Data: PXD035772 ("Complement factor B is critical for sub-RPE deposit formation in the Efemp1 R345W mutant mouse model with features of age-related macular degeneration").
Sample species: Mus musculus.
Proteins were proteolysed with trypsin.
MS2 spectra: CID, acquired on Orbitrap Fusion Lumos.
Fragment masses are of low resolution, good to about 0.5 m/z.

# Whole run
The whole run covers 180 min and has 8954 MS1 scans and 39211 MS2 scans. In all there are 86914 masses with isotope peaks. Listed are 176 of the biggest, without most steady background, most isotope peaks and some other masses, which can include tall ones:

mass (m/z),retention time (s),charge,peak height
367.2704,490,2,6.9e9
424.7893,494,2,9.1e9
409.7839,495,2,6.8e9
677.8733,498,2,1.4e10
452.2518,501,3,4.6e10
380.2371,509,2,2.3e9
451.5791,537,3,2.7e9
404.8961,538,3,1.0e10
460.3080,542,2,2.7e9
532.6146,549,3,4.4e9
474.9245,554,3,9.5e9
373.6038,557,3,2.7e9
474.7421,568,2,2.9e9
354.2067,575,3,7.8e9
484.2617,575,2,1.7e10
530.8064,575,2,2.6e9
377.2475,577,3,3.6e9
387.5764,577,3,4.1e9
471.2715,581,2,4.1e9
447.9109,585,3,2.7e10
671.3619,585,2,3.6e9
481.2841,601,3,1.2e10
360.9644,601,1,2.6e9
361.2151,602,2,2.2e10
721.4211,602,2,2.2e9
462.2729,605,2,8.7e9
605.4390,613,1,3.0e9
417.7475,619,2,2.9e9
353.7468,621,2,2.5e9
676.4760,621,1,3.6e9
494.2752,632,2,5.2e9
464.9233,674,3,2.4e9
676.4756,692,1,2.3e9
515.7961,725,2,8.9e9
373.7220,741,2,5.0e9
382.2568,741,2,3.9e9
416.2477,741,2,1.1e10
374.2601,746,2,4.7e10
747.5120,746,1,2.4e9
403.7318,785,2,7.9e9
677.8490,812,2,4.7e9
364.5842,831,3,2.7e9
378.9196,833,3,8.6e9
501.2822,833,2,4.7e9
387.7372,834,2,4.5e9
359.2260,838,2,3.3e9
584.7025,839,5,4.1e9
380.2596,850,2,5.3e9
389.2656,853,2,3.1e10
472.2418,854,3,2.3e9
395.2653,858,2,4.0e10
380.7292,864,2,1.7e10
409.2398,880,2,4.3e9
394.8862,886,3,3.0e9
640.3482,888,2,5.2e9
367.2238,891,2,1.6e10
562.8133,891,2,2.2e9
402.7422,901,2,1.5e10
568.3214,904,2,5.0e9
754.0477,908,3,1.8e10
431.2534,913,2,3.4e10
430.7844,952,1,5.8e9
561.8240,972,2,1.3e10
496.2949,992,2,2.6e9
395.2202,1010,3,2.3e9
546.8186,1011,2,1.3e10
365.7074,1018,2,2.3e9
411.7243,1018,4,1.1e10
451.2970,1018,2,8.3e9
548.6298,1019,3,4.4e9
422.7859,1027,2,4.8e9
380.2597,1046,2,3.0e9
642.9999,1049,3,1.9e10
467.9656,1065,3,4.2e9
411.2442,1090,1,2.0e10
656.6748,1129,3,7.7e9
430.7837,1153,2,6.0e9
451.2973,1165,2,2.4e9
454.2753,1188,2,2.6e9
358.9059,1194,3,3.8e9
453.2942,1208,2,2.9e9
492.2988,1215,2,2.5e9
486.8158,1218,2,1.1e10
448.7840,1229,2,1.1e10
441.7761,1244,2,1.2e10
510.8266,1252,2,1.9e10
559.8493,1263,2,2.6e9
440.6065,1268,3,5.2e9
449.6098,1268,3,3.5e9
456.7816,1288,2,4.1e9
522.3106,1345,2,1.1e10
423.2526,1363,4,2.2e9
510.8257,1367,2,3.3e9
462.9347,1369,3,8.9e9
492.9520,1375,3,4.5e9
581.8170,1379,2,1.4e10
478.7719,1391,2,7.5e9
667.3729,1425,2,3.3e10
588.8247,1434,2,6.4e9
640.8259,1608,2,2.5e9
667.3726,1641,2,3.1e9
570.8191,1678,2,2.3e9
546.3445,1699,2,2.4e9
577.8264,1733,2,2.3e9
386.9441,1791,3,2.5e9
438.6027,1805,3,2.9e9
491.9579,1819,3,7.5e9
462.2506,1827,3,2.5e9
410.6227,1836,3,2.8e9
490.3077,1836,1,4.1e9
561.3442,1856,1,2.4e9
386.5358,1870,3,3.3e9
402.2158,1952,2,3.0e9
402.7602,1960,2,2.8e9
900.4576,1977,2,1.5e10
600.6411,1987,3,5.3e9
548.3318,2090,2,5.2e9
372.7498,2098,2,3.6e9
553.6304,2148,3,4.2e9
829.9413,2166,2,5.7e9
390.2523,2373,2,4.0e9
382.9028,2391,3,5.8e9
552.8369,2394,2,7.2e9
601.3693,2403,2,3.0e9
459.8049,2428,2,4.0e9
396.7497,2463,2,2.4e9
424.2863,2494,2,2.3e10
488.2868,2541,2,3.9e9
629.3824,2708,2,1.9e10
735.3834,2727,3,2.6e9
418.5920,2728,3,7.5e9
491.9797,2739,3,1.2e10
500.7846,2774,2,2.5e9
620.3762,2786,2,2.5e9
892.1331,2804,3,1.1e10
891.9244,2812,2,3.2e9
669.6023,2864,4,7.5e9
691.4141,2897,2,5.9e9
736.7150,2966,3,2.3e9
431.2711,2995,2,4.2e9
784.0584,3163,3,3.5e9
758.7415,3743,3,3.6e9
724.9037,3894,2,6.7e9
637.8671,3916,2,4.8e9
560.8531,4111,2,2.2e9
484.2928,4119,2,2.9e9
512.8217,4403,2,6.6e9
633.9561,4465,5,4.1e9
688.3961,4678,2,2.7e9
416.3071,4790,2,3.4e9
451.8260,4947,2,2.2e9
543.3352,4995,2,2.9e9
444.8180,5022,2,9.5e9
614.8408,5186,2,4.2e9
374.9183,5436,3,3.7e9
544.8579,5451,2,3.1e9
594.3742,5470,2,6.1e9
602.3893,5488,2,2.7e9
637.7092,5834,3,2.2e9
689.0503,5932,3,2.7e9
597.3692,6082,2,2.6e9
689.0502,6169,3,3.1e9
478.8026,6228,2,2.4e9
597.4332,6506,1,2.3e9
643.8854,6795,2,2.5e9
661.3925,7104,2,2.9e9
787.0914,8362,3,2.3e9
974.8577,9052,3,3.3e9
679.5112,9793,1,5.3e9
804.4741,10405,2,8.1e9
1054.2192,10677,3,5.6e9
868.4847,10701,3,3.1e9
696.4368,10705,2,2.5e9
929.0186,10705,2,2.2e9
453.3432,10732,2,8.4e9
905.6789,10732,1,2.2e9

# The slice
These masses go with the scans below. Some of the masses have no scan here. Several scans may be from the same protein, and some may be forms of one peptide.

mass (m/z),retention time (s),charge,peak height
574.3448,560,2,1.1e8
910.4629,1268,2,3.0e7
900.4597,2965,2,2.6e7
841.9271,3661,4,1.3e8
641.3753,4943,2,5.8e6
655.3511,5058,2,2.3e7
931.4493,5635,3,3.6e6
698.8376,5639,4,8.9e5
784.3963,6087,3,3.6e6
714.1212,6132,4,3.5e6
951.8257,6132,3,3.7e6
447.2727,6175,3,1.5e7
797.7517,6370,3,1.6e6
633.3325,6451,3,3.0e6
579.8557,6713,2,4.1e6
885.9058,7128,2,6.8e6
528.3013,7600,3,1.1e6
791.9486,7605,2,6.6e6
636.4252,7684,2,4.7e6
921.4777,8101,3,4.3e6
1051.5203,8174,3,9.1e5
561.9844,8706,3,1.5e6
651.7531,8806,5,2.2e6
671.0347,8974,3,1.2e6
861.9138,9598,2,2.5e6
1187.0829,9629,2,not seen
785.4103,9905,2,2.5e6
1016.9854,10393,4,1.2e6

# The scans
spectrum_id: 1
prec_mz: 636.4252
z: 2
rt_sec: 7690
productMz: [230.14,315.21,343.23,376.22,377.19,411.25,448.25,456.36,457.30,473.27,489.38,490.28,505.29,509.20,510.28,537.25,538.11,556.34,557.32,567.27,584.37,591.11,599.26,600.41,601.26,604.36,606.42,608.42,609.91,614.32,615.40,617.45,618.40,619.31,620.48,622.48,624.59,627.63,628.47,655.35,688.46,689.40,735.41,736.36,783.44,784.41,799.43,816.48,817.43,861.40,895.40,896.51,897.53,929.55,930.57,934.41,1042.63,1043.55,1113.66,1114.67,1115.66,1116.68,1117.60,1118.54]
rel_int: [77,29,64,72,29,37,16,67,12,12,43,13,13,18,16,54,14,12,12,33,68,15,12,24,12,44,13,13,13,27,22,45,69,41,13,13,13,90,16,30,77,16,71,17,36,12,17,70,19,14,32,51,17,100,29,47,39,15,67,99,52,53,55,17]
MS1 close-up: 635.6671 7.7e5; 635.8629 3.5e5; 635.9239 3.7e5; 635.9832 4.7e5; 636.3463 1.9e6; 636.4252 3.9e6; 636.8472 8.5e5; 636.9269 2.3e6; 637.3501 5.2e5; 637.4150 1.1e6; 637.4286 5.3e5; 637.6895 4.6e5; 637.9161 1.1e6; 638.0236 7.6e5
Leading candidate: (+229.16)-LLQAQLK(+229.16)
Confidence in the match: firm, 99%
Lower-ranked matches: n/a
Fragment assignments: a1 = 315.21, b1 = 343.23, y1 = 376.22, b2 = 456.36, b2 isotope = 457.30, y2 = 489.38, y2 isotope = 490.28, a3 = 556.34, b3 = 584.37, y3-NH3 = 600.41, y3-NH3 isotope = 601.26, y3 = 617.45, parent-H2O++ = 627.63, b4 = 655.35, y4 = 688.46, y4 isotope = 689.40, b5 = 783.44, b5 isotope = 784.41, y5-NH3 = 799.43, y5 = 816.48, y5 isotope = 817.43, b6 = 896.51, b6 isotope = 897.53, y6 = 929.55, y6 isotope = 930.57

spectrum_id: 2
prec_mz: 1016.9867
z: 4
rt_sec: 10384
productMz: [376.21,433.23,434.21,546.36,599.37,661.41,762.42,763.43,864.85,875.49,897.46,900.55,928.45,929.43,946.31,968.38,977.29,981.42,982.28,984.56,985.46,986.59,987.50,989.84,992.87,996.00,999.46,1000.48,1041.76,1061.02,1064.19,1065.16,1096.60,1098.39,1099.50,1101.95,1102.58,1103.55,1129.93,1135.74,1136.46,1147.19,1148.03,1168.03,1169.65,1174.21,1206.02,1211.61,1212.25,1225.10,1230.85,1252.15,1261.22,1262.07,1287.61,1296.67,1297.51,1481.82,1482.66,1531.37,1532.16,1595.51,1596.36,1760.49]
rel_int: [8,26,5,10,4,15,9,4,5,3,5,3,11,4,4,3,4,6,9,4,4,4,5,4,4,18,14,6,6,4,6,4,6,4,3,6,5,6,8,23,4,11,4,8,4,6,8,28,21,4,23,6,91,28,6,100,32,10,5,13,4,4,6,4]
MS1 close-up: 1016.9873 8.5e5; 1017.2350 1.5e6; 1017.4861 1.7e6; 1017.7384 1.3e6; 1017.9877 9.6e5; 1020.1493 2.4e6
Leading candidate: (+229.16)-TADHTAAPTADGDDEEM(+15.99)M(+15.99)ATEVAPSSVVELTDLGK(+229.16)
Confidence in the match: good, 90%
Lower-ranked matches: n/a
Fragment assignments: y1 = 376.21, y2 = 433.23, y2 isotope = 434.21, y3 = 546.36, y4 = 661.41, y5 = 762.42, y5 isotope = 763.43, y6 = 875.49, b7 = 897.46, y7-H2O = 986.59, b18++ = 1061.02, b19++ = 1096.60, y8 = 1103.55, b20++ = 1147.19, b21++ = 1211.61, b22-H2O++ = 1252.15, b22++ = 1261.22, b23-H2O++ = 1287.61, b23++ = 1296.67, b27++ = 1481.82, b28++ = 1531.37, b32++ = 1760.49

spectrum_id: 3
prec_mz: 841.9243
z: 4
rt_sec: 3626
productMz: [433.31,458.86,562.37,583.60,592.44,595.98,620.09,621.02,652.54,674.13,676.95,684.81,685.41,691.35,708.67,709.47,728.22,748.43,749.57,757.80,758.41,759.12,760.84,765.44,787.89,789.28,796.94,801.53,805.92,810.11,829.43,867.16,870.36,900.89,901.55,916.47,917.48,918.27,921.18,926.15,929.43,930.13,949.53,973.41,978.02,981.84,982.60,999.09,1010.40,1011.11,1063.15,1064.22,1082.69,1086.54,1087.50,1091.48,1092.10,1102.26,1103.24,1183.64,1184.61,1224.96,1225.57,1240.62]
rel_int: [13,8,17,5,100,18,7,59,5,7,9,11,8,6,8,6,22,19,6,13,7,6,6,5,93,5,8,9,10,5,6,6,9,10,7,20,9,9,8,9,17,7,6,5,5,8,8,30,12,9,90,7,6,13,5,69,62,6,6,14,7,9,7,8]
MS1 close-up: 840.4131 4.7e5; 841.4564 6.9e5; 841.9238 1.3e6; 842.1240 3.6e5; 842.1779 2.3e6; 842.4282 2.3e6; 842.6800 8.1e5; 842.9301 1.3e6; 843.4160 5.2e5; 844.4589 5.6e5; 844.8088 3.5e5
Leading candidate: GEQGFMGPPGPQGQPGLPGTPGHPVEGPK(+229.16)GDR
Confidence in the match: fair, 65%
Lower-ranked matches: (+229.16)-DPQRYLVIQGDERMHLPSPTDSNFYR via the M+1 peak [speculative, 20%]
Fragment assignments, taking the likeliest candidate: y9++ or b12++ = 592.44, b13++ = 621.02, b14++ = 684.81, y20+++ = 728.22, y5 = 801.53, b9 = 901.55, y18++ = 999.09, y19++ = 1063.15, y8 = 1086.54, y8 isotope = 1087.50, b23++ or y20++ = 1091.48, y9 = 1183.64, y9 isotope = 1184.61, b13 = 1240.62

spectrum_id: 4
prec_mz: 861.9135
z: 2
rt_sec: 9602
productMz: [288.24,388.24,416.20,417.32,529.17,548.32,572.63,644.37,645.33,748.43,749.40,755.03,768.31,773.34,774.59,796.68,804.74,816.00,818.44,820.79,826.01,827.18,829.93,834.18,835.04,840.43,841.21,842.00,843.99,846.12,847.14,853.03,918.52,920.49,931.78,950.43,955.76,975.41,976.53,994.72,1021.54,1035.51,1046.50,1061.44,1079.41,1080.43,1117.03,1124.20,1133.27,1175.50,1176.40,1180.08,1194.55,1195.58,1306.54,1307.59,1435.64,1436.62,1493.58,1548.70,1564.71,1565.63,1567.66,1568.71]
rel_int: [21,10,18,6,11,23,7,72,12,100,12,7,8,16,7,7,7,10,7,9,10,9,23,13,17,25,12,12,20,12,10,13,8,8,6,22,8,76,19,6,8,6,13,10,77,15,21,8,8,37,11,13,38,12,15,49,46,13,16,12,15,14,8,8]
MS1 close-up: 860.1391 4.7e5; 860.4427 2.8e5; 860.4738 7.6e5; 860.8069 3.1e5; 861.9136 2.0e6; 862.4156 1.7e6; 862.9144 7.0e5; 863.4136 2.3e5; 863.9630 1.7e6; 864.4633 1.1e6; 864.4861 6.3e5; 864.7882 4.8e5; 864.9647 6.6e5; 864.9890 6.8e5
Leading candidate: (+229.16)-WLDESDAEMELR
Confidence in the match: firm, 99%
Lower-ranked matches: n/a
Fragment assignments: y2 = 288.24, a1 = 388.24, b1 = 416.20, y4 = 548.32, b3 = 644.37, b3 isotope = 645.33, y6 = 748.43, y6 isotope = 749.40, b4 = 773.34, parent-H2O++ = 853.03, y8 = 950.43, b6 = 975.41, b6 isotope = 976.53, b7 = 1046.50, y9-H2O = 1061.44, y9 = 1079.41, y9 isotope = 1080.43, b8 = 1175.50, b8 isotope = 1176.40, y10 = 1194.55, y10 isotope = 1195.58, b9 = 1306.54, y11 = 1307.59, b10 = 1435.64, b10 isotope = 1436.62, b11 = 1548.70

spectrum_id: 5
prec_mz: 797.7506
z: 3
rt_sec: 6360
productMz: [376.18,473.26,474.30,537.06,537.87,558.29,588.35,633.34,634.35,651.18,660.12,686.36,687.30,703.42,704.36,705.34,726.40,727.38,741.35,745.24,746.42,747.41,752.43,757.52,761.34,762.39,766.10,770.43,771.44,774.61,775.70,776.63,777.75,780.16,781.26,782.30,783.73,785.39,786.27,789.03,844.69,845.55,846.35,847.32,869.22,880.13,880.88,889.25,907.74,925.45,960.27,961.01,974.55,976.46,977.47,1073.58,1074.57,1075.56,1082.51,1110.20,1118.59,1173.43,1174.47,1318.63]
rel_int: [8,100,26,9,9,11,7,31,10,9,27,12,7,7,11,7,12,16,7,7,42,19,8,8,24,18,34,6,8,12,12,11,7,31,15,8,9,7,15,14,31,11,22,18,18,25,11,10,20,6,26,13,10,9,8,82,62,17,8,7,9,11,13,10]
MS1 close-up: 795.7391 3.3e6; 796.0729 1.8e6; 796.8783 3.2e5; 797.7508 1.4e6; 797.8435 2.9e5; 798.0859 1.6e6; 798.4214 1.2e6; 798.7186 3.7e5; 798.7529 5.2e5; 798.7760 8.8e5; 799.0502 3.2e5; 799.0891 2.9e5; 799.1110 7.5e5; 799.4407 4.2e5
Leading candidate: (+229.16)-GTTVSAPMVPSSASQGAC(+57.02)PK(+229.16)
Confidence in the match: firm, 99%
Lower-ranked matches: n/a
Fragment assignments: y1 = 376.18, y2 = 473.26, y2 isotope = 474.30, b4 = 588.35, y3 = 633.34, y3 isotope = 634.35, y11++ = 660.12, y4-H2O = 686.36, y4 = 704.36, b6 = 746.42, b6 isotope = 747.41, y5 = 761.34, y13-H2O++ = 766.10, b16++ = 844.69, b17++ = 880.13, b18++ = 960.27, b8 = 974.55, y7 = 976.46, b9 = 1073.58, b9 isotope = 1074.57, y11 = 1318.63

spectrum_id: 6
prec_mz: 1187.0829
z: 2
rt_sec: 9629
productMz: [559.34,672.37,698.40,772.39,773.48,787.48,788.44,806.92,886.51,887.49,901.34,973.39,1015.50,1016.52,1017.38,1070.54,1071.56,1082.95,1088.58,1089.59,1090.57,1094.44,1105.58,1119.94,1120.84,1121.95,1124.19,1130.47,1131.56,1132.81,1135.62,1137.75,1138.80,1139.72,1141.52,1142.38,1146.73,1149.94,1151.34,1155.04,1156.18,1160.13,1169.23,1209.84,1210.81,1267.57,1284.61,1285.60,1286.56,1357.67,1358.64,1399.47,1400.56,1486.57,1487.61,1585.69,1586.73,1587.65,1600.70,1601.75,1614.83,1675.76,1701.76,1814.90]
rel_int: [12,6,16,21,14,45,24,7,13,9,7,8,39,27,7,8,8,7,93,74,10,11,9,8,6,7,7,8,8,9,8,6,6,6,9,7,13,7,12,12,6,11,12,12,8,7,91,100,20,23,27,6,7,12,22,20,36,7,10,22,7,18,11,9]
Leading candidate: (+229.16)-SIELDVSDGPDNEPILC(+57.02)NR via the M+1 peak
Confidence in the match: good, 85%
Lower-ranked matches: (+229.16)-SIELDVSDGPDN(+0.98)EPILC(+57.02)NR [speculative, 15%]
Fragment assignments, taking the likeliest candidate: b3 = 559.34, b4 = 672.37, y6 = 772.39, b5 = 787.48, b5 isotope = 788.44, b6 = 886.51, b6 isotope = 887.49, y7 = 901.34, y8 = 1015.50, y8 isotope = 1016.52, b8-H2O = 1070.54, b8-NH3 = 1071.56, b8 = 1088.58, b8 isotope = 1089.59, y9 = 1130.47, y11-NH3 = 1267.57, y11 = 1284.61, b11 = 1357.67, y13 = 1486.57, y14 = 1585.69, b13 = 1600.70

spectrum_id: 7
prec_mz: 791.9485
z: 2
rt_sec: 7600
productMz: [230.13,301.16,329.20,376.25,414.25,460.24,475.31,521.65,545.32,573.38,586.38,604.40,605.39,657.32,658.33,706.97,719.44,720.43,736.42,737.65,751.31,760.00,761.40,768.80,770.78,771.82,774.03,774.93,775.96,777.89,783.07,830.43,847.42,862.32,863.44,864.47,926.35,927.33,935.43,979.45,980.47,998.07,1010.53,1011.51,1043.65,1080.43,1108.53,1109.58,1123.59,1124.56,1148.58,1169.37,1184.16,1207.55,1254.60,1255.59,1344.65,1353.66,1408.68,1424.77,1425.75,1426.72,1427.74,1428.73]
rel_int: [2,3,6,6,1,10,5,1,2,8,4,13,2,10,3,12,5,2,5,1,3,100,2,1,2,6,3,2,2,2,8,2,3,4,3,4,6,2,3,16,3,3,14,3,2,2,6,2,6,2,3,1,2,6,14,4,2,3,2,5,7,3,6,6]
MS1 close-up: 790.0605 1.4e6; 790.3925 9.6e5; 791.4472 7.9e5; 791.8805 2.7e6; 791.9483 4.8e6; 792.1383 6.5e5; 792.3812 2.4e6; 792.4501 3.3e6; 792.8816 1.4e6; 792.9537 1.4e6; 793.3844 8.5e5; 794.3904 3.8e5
Leading candidate: (+229.16)-VMIYQDEVK(+229.16)
Confidence in the match: firm, 99%
Lower-ranked matches: n/a
Fragment assignments: a1 = 301.16, b1 = 329.20, y1 = 376.25, b2 = 460.24, y2 = 475.31, a3 = 545.32, b3 = 573.38, y3-H2O = 586.38, y3 = 604.40, y3 isotope = 605.39, y4 = 719.44, y4 isotope = 720.43, b4 = 736.42, parent-H2O++ = 783.07, b5 = 864.47, b6 = 979.45, b6 isotope = 980.47, y6 = 1010.53, y6 isotope = 1011.51, b7 = 1108.53, b7 isotope = 1109.58, y7 = 1123.59, y7 isotope = 1124.56, b8 = 1207.55, y8 = 1254.60, y8 isotope = 1255.59

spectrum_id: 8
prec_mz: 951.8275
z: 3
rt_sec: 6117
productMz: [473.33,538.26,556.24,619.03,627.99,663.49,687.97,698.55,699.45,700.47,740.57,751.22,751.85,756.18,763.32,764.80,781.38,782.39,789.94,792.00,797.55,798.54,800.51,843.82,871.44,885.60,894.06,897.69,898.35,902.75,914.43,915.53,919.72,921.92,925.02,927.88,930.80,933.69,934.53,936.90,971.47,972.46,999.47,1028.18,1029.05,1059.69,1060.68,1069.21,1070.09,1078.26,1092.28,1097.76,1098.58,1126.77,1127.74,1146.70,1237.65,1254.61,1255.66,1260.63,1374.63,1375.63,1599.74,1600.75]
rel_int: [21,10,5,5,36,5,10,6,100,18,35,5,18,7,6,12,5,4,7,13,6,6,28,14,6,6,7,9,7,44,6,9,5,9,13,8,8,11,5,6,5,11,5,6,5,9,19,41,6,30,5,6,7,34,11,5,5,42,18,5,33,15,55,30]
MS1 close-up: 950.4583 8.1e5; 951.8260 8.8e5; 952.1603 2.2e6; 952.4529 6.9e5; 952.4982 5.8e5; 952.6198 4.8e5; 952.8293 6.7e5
Leading candidate: (+229.16)-ELQAEATSSNNPGAPGTNSVPEPK(+229.16)
Confidence in the match: firm, 99%
Lower-ranked matches: n/a
Fragment assignments: y2 = 473.33, y10++ = 627.99, y11++ = 663.49, b11++ = 687.97, y4 = 699.45, y4 isotope = 700.47, y13++ = 740.57, b13++ = 764.80, y5-NH3 = 781.38, y14++ = 797.55, y5 = 798.54, b14++ or b5 = 800.51, b6 = 871.44, y6 = 885.60, y16++ = 897.69, b17++ = 927.88, b7 = 972.46, y7 = 999.47, b20-H2O++ = 1069.21, b20++ = 1078.26, y20++ = 1092.28, b21++ = 1126.77, y10-NH3 = 1237.65, y10 = 1254.61, y10 isotope = 1255.66, b10 = 1260.63, b11 = 1374.63, b11 isotope = 1375.63, b14 = 1599.74, b14 isotope = 1600.75

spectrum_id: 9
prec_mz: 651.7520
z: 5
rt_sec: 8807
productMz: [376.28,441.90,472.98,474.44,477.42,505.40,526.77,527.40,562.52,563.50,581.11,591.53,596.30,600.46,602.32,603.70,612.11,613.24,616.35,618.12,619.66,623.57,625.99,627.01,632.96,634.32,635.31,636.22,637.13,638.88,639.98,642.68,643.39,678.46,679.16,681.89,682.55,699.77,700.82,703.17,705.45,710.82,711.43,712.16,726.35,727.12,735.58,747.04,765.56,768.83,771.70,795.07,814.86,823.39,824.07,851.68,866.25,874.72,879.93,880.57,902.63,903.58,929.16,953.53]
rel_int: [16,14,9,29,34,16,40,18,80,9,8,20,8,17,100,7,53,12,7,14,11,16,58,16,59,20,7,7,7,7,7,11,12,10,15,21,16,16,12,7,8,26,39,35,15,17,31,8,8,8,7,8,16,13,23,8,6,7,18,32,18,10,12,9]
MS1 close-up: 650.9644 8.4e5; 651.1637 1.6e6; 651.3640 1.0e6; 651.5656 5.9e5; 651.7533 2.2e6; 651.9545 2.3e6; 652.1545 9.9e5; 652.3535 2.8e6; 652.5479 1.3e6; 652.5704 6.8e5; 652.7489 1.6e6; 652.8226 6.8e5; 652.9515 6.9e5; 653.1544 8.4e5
Leading candidate: (+229.16)-LASVPAGGAVAVSAAPGSAAPAAGSAPAAAEEK(+229.16) with a sodium ion in place of a proton (+21.982 Da) (unlocalised)
Confidence in the match: tentative, 40%
Lower-ranked matches: (+229.16)-PSDAPK(+229.16)QEERGTSQVSSPSQPPEK(+229.16) via the M+1 peak [speculative, 5%]
Fragment assignments, taking the likeliest candidate: y1 = 376.28, y2 = 527.40, y10++ = 591.53, b4 = 600.46, y18++ = 902.63, b9 = 953.53

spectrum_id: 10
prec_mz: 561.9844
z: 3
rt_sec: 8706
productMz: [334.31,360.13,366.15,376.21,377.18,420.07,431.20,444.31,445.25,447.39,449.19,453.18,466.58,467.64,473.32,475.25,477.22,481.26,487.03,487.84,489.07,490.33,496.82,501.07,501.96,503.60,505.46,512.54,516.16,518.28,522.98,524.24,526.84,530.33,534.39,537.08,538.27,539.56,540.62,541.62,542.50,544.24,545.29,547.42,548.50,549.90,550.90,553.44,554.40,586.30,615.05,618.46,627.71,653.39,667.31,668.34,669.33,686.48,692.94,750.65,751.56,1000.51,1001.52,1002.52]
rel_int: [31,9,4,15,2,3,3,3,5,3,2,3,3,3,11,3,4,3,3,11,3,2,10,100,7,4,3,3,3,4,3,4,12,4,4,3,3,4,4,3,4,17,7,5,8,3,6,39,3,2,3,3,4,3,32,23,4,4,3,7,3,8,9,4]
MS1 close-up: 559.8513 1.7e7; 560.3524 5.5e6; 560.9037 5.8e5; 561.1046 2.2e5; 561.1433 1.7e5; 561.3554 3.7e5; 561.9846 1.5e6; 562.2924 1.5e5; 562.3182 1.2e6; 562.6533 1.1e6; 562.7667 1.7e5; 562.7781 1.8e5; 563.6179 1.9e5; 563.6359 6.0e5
Leading candidate: not identified

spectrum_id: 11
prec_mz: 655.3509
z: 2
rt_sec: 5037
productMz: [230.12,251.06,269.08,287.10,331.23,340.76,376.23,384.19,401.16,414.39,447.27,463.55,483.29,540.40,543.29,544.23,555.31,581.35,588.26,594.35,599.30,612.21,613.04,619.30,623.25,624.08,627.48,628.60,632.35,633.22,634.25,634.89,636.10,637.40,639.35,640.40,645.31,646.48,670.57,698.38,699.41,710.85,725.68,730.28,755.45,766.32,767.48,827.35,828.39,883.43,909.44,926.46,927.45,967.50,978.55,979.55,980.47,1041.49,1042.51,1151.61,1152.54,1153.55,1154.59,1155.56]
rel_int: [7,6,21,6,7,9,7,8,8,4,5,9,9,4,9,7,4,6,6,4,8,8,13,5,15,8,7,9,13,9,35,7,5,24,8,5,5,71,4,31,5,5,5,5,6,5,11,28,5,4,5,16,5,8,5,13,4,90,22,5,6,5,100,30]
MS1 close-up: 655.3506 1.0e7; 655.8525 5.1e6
Leading candidate: (+229.16)-GNPTVEVDLH
Confidence in the match: firm, 99%
Lower-ranked matches: n/a
Fragment assignments: y2-H2O = 251.06, y2 = 269.08, b1 = 287.10, y3 or b2-NH3 = 384.19, b2 = 401.16, y4 = 483.29, b4-H2O = 581.35, b4 = 599.30, y5 = 612.21, parent-H2O++ = 646.48, b5 = 698.38, b5 isotope = 699.41, b6 = 827.35, b6 isotope = 828.39, b7 = 926.46, b7 isotope = 927.45, b8 = 1041.49, b8 isotope = 1042.51, b9 = 1154.59, b9 isotope = 1155.56

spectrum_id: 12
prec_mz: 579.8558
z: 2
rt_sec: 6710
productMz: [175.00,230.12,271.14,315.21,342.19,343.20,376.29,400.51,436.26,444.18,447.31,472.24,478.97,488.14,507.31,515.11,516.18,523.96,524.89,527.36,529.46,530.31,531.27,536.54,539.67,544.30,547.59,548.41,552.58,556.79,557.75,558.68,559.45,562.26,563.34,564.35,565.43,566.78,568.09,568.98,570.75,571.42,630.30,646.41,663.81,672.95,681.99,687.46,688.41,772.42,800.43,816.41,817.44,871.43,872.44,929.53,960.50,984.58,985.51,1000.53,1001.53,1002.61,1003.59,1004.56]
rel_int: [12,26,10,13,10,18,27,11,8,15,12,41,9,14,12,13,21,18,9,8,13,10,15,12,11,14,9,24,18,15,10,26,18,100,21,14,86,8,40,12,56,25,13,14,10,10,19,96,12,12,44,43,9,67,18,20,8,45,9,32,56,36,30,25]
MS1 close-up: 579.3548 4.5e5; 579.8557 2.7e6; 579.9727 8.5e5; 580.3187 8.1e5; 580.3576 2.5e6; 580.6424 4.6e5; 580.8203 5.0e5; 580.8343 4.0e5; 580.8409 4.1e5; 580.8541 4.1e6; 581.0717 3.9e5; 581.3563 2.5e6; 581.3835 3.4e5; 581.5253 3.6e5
Leading candidate: (+229.16)-LSQELALR
Confidence in the match: good, 95%
Lower-ranked matches: n/a
Fragment assignments: y1 = 175.00, y2-NH3 = 271.14, a1 = 315.21, y3-NH3 = 342.19, b1 = 343.20, b6++ = 436.26, y4 = 472.24, parent-H2O++ = 570.75, b4 = 687.46, b4 isotope = 688.41, a5 = 772.42, b5 = 800.43, y7 = 816.41, y7 isotope = 817.44, b6 = 871.43, b6 isotope = 872.44, b7 = 984.58, b7 isotope = 985.51

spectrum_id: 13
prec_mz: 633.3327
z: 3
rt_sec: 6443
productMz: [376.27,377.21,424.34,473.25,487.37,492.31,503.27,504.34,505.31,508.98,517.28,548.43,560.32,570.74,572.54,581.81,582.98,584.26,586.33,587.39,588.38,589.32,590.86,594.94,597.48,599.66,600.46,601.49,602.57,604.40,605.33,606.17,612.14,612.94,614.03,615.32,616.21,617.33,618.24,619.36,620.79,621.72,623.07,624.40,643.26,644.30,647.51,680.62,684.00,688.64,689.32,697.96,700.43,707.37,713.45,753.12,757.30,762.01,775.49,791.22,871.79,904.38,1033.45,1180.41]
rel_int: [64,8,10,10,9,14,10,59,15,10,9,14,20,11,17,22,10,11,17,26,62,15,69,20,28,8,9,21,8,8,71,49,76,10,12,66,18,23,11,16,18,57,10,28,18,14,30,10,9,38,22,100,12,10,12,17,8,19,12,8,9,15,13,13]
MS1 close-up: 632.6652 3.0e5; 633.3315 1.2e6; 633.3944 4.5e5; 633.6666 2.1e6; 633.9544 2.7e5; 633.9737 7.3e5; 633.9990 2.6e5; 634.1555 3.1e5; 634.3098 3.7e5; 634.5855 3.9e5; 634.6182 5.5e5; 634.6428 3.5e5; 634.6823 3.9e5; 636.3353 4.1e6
Leading candidate: (+229.16)-DIETSEEM(+15.99)LTQK(+229.16)
Confidence in the match: firm, 99%
Lower-ranked matches: n/a
Fragment assignments: y1 = 376.27, y1 isotope = 377.21, y2 = 504.34, y2 isotope = 505.31, b7++ = 517.28, b3 or y3-H2O = 587.39, b8++ = 590.86, y3 = 605.33, b9++ = 647.51, b10++ = 697.96, y4-H2O = 700.43, b5-H2O = 757.30, b11++ = 762.01, b5 = 775.49, b6 = 904.38, b7 = 1033.45, b8 = 1180.41

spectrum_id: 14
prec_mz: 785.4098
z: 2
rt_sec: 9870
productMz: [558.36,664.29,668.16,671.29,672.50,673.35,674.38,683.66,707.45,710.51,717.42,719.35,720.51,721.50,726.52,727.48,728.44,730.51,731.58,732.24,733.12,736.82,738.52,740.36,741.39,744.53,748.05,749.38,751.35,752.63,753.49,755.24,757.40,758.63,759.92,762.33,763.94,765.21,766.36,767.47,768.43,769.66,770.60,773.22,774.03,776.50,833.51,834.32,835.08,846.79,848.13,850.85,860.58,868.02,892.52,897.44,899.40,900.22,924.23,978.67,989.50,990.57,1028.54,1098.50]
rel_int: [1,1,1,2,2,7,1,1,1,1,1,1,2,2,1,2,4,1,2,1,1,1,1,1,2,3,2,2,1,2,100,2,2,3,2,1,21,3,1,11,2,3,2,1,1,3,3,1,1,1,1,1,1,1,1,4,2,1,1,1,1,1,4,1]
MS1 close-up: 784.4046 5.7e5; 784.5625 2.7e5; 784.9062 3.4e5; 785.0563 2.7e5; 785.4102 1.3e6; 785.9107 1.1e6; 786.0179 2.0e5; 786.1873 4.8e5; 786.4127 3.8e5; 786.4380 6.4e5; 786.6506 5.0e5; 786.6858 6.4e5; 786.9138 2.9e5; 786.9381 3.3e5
Leading candidate: (+229.16)-SAGLDLLEM(+15.99)YGR
Confidence in the match: speculative, 30%
Lower-ranked matches: n/a
Fragment assignments: b5 = 673.35, b5 isotope = 674.38, y6-NH3 = 767.47, parent-H2O++ = 776.50, y7 = 897.44, b8 = 1028.54

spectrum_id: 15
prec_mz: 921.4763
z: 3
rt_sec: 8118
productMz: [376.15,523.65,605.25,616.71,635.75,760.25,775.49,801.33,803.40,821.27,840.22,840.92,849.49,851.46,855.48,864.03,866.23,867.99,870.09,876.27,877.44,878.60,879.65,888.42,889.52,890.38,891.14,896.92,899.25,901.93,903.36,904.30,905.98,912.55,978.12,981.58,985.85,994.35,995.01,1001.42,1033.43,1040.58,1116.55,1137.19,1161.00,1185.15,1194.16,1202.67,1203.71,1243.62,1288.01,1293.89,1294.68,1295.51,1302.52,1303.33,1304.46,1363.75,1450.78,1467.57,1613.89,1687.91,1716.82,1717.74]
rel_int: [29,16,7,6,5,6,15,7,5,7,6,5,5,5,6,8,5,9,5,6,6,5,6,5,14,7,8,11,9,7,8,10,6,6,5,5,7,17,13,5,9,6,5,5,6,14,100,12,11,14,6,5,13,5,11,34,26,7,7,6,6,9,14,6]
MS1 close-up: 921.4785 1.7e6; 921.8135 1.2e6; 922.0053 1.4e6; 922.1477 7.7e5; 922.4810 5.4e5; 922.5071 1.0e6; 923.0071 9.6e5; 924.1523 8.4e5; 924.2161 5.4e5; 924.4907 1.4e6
Leading candidate: (+229.16)-EQNSLSLLEASEADRDAVNDK(+229.16)
Confidence in the match: firm, 99%
Lower-ranked matches: n/a
Fragment assignments: y1 = 376.15, y7++ = 523.65, y3 = 605.25, y12++ = 760.25, y5 = 775.49, b6 = 888.42, y16++ = 981.58, b16++ = 994.35, b7 = 1001.42, b20-H2O++ = 1185.15, b20++ = 1194.16, y20++ = 1202.67, b9 = 1243.62, b14 = 1716.82, b14 isotope = 1717.74

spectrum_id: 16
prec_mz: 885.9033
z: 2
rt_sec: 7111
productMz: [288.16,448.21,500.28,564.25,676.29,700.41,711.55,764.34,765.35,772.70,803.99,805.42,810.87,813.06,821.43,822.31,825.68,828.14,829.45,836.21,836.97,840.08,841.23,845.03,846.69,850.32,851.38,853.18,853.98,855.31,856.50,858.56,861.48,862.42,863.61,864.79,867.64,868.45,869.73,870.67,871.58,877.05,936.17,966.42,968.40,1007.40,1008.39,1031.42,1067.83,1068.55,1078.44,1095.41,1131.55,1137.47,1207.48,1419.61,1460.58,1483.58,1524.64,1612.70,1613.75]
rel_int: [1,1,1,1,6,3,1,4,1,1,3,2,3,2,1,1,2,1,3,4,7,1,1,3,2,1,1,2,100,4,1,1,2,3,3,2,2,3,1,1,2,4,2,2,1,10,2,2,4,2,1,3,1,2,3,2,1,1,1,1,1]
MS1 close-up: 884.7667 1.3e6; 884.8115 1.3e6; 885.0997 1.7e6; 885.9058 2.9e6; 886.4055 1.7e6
Leading candidate: (+229.16)-W(+31.99)LDESDAEM(+15.99)ELR
Confidence in the match: tentative, 40%
Lower-ranked matches: n/a
Fragment assignments: y2 = 288.16, y4 = 564.25, y6 = 764.34, y6 isotope = 765.35, b4 = 805.42, y7-NH3 = 862.42, parent-H2O++ = 877.05, b6 = 1007.40, b6 isotope = 1008.39, y9 = 1095.41, b8 = 1207.48, b10 = 1483.58

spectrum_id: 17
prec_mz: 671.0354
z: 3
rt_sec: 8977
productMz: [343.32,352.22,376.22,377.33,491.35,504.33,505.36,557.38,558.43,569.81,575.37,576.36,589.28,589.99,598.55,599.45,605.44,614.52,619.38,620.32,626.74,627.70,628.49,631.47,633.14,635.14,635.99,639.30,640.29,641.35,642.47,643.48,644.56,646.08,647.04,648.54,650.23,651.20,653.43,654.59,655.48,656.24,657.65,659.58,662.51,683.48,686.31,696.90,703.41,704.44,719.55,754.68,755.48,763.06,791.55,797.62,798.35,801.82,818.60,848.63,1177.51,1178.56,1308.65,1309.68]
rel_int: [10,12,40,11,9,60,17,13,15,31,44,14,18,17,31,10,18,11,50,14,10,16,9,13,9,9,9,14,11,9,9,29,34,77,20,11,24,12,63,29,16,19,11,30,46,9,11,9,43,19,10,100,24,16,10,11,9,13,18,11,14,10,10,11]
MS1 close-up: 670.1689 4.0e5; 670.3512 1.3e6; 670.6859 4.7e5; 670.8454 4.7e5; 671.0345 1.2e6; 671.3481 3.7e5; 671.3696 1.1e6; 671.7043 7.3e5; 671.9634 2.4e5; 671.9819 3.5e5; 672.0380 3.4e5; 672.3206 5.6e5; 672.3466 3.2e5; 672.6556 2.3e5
Leading candidate: (+229.16)-FLEPYNDSIQAQK(+229.16)
Confidence in the match: firm, 99%
Lower-ranked matches: n/a
Fragment assignments: y4++ = 352.22, y1 = 376.22, y2 = 504.33, y2 isotope = 505.36, y3-H2O = 557.38, y3 = 575.37, y3 isotope = 576.36, b8-H2O++ = 589.28, b8++ = 598.55, b3 = 619.38, b3 isotope = 620.32, b9-H2O++ = 646.08, y9++ = 648.54, y10++ = 696.90, y4 = 703.41, y4 isotope = 704.44, b11++ = 754.68, b12++ = 818.60, b9 = 1308.65

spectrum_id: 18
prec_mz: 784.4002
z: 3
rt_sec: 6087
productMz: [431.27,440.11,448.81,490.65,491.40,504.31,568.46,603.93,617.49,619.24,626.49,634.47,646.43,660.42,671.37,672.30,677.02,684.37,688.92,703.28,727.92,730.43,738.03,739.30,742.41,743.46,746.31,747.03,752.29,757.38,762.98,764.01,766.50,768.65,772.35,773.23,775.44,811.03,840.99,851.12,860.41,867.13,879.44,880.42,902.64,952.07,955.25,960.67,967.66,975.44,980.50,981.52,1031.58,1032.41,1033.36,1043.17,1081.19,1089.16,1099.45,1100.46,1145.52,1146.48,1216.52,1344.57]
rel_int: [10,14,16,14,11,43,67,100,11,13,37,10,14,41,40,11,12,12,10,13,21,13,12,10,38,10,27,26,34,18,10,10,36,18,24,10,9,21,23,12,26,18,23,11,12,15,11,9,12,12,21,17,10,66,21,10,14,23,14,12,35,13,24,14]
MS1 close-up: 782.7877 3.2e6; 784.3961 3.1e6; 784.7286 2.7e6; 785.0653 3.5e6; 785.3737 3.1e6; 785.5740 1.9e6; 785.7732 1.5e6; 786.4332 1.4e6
Leading candidate: (+229.16)-ALQEAHQQALGDLQAEEDR
Confidence in the match: firm, 99%
Lower-ranked matches: n/a
Fragment assignments: b7++ = 504.31, b8++ = 568.46, b9++ = 603.93, y5 = 619.24, b10++ = 660.42, b4 = 671.37, b4 isotope = 672.30, b11++ = 688.92, b5 = 742.41, b5 isotope = 743.46, b12++ = 746.31, y15++ = 840.99, y7 = 860.41, b14++ = 867.13, b6 = 879.44, b6 isotope = 880.42, b15++ = 902.64, y8 = 975.44, b17++ = 1031.58, y9 = 1032.41, y9 isotope = 1033.36, b18++ = 1089.16, y10 = 1145.52, y10 isotope = 1146.48, y11 = 1216.52, y12 = 1344.57

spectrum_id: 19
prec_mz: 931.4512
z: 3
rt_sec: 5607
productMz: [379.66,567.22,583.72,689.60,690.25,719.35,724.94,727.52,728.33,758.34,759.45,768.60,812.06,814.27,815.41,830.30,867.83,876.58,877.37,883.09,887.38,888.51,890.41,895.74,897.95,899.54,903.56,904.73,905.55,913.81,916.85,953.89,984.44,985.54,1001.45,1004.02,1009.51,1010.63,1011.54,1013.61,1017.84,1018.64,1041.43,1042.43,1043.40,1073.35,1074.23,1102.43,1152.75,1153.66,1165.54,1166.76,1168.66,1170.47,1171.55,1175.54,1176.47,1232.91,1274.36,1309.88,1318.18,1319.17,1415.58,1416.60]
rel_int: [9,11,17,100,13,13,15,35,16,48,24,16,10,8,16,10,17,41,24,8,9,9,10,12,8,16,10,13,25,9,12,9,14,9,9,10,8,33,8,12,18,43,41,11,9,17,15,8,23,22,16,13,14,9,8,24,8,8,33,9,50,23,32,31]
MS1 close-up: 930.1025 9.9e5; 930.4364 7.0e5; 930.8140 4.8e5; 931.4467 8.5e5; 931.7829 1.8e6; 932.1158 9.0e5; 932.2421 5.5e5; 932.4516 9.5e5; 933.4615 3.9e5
Leading candidate: (+229.16)-VERPYSGFPDASSEGPEPTQGEAR
Confidence in the match: firm, 99%
Lower-ranked matches: n/a
Fragment assignments: y7++ = 379.66, b10++ = 689.60, b11++ = 724.94, y7 = 758.34, y7 isotope = 759.45, b12++ = 768.60, b13++ = 812.06, y16++ = 814.27, b14++ = 876.58, y8 = 887.38, y18++ = 916.85, b16++ = 953.89, y9 = 984.44, y9 isotope = 985.54, b7-NH3 = 1001.45, b17++ = 1017.84, y10 = 1041.43, y10 isotope = 1042.43, b8 = 1165.54, y11 = 1170.47, y11 isotope = 1171.55, b22++ = 1274.36, b23++ = 1309.88, y14 = 1415.58, y14 isotope = 1416.60

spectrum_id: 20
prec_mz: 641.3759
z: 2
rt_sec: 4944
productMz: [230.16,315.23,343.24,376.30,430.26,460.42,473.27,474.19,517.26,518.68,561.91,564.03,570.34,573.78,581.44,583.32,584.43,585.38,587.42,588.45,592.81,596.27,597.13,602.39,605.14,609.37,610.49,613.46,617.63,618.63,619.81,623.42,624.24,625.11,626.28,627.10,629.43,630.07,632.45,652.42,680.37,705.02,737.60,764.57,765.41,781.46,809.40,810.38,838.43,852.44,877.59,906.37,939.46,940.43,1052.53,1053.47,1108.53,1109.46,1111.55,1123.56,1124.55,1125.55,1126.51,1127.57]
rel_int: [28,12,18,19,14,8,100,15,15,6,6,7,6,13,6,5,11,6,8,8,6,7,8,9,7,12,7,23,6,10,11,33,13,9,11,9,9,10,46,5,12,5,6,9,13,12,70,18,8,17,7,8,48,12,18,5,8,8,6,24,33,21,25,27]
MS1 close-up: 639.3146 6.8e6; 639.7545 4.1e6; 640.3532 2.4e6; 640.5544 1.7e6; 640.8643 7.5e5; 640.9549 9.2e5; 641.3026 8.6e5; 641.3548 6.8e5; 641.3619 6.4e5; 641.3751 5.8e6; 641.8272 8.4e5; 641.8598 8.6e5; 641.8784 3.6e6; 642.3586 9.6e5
Leading candidate: (+229.16)-LSSYEPK(+229.16)
Confidence in the match: firm, 99%
Lower-ranked matches: n/a
Fragment assignments: a1 = 315.23, b1 = 343.24, y1 = 376.30, b2 = 430.26, y2 = 473.27, y2 isotope = 474.19, b3 = 517.26, y3-H2O = 584.43, y3 = 602.39, parent-H2O++ = 632.45, a4 = 652.42, b4 = 680.37, y4 = 765.41, b5 = 809.40, b5 isotope = 810.38, y5 = 852.44, b6 = 906.37, y6 = 939.46, y6 isotope = 940.43

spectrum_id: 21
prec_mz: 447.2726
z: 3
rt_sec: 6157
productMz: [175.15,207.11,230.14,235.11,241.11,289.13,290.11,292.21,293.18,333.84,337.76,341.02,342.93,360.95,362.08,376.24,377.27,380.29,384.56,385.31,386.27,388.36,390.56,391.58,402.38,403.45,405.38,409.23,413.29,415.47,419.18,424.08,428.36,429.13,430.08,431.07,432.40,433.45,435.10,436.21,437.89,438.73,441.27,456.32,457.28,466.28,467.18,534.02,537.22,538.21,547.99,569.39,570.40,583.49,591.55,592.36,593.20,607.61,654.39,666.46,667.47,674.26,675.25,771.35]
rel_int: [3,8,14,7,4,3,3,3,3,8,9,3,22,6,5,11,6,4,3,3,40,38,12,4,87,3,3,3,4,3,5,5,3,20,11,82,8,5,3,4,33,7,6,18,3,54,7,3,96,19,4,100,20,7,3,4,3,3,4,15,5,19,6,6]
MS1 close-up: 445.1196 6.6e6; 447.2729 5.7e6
Leading candidate: (+229.16)-LLLPHAGYAR
Confidence in the match: firm, 99%
Lower-ranked matches: n/a
Fragment assignments: y1 = 175.15, y6++ = 337.76, y7++ = 386.27, b5++ = 402.38, y3 = 409.23, a2 = 428.36, b6++ = 437.89, b2 = 456.32, y4 or b7++ = 466.28, y5 = 537.22, y5 isotope = 538.21, b3 = 569.39, b3 isotope = 570.40, b4 = 666.46, b4 isotope = 667.47, y6 = 674.26, y6 isotope = 675.25, y7 = 771.35

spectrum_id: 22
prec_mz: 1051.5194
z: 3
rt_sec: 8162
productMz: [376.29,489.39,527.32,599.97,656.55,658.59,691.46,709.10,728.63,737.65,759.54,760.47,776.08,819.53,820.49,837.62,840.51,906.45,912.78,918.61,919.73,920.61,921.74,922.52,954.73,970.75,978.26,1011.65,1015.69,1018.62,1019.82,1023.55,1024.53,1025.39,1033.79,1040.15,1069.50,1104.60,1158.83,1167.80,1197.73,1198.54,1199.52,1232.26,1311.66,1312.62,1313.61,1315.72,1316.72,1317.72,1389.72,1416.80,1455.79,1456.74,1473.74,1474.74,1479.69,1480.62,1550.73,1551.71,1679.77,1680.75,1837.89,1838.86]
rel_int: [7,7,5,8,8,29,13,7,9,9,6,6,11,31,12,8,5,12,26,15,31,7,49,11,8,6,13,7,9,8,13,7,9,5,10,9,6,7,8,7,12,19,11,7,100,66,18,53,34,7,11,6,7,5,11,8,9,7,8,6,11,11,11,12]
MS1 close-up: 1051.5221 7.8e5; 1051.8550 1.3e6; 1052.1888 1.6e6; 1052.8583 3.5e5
Leading candidate: (+229.16)-AM(+15.99)QNSEYELPAAEGTPNGEVGASDLK(+229.16)
Confidence in the match: firm, 99%
Lower-ranked matches: n/a
Fragment assignments: y1 = 376.29, y2 = 489.39, b8++ = 599.97, b9++ = 656.55, y11++ = 658.59, y4 = 691.46, y12++ = 709.10, y13-H2O++ = 728.63, y13++ = 737.65, b5-H2O = 759.54, b12++ = 776.08, y6 = 819.53, y6 isotope = 820.49, y15++ = 837.62, b13++ = 840.51, b6 = 906.45, y7 = 918.61, b15++ = 919.73, y17++ = 921.74, y18++ = 978.26, y19-H2O++ = 1033.79, b7 = 1069.50, y9 = 1104.60, b20-H2O++ = 1158.83, b20++ = 1167.80, b8 = 1198.54, b8 isotope = 1199.52, y22++ = 1232.26, b9 = 1311.66, b9 isotope = 1312.62, y11 = 1315.72, y11 isotope = 1316.72, y12 = 1416.80, y13-H2O = 1455.79, y13 = 1473.74, y13 isotope = 1474.74, b11 = 1479.69, b11 isotope = 1480.62, b12 = 1550.73, b12 isotope = 1551.71, b13 = 1679.77, b13 isotope = 1680.75, b15 = 1837.89, b15 isotope = 1838.86

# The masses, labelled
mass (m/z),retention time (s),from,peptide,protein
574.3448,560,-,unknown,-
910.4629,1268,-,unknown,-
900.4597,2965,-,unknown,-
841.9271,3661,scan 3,GEQGFMGPPGPQGQPGLPGTPGHPVEGPK(+229.16)GDR (uncertain),"Col4a1, if the peptide is right"
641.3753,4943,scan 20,(+229.16)-LSSYEPK(+229.16),Ikbip
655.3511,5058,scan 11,(+229.16)-GNPTVEVDLH,Eno3
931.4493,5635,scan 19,(+229.16)-VERPYSGFPDASSEGPEPTQGEAR,Cavin1
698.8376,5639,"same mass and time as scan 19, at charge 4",(+229.16)-VERPYSGFPDASSEGPEPTQGEAR,Cavin1
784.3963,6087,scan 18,(+229.16)-ALQEAHQQALGDLQAEEDR,Myh7b
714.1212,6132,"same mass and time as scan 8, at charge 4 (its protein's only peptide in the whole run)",(+229.16)-ELQAEATSSNNPGAPGTNSVPEPK(+229.16),Ubxn6 (rests on one peptide)
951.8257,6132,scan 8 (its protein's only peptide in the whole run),(+229.16)-ELQAEATSSNNPGAPGTNSVPEPK(+229.16),Ubxn6 (rests on one peptide)
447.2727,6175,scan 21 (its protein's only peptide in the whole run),(+229.16)-LLLPHAGYAR,Adamtsl5 (rests on one peptide)
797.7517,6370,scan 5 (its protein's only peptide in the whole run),(+229.16)-GTTVSAPMVPSSASQGAC(+57.02)PK(+229.16),Limd1 (rests on one peptide)
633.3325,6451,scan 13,(+229.16)-DIETSEEM(+15.99)LTQK(+229.16),Ikbip
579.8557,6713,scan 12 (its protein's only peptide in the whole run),(+229.16)-LSQELALR,Pdzph1 (rests on one peptide)
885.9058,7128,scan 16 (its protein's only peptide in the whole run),(+229.16)-W(+31.99)LDESDAEM(+15.99)ELR (only a guess),"Hacd3, if the peptide is right (rests on one peptide)"
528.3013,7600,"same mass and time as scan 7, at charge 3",(+229.16)-VMIYQDEVK(+229.16),Cavin1
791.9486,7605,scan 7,(+229.16)-VMIYQDEVK(+229.16),Cavin1
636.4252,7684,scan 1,(+229.16)-LLQAQLK(+229.16),Myh7b
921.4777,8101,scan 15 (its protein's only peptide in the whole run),(+229.16)-EQNSLSLLEASEADRDAVNDK(+229.16),Pnisr (rests on one peptide)
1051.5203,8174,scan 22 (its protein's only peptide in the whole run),(+229.16)-AM(+15.99)QNSEYELPAAEGTPNGEVGASDLK(+229.16),Golga1 (rests on one peptide)
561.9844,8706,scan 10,unknown,-
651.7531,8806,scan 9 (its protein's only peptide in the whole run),"(+229.16)-LASVPAGGAVAVSAAPGSAAPAAGSAPAAAEEK(+229.16) and a sodium ion in place of a proton (+21.982 Da), position not fixed by the fragments (only a guess)","Rplp2, if the peptide is right (rests on one peptide)"
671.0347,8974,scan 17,(+229.16)-FLEPYNDSIQAQK(+229.16),Atp1b2
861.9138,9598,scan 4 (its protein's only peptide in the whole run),(+229.16)-WLDESDAEMELR,Hacd3 (rests on one peptide)
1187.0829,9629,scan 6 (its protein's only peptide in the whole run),(+229.16)-SIELDVSDGPDNEPILC(+57.02)NR via the M+1 peak,Plcl1 (rests on one peptide)
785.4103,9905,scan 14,(+229.16)-SAGLDLLEM(+15.99)YGR (only a guess),"Eci1, if the peptide is right"
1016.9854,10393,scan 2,(+229.16)-TADHTAAPTADGDDEEM(+15.99)M(+15.99)ATEVAPSSVVELTDLGK(+229.16),Xpo5

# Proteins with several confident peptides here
- Scans 1 and 18: 2 peptides of Myosin-7B (Myh7b, A2AQP0). These scans cover residues 1005-1023 and 1652-1658 of its 1941 residues.
- Scans 7 and 19: 2 peptides of Caveolae-associated protein 1 (Cavin1, O54724). These scans cover residues 9-32 and 155-163 of its 392 residues.
- Scans 13 and 20: 2 peptides of Inhibitor of nuclear factor kappa-B kinase-interacting protein (Ikbip, Q9DBZ1). These scans cover residues 130-141 and 256-262 of its 373 residues.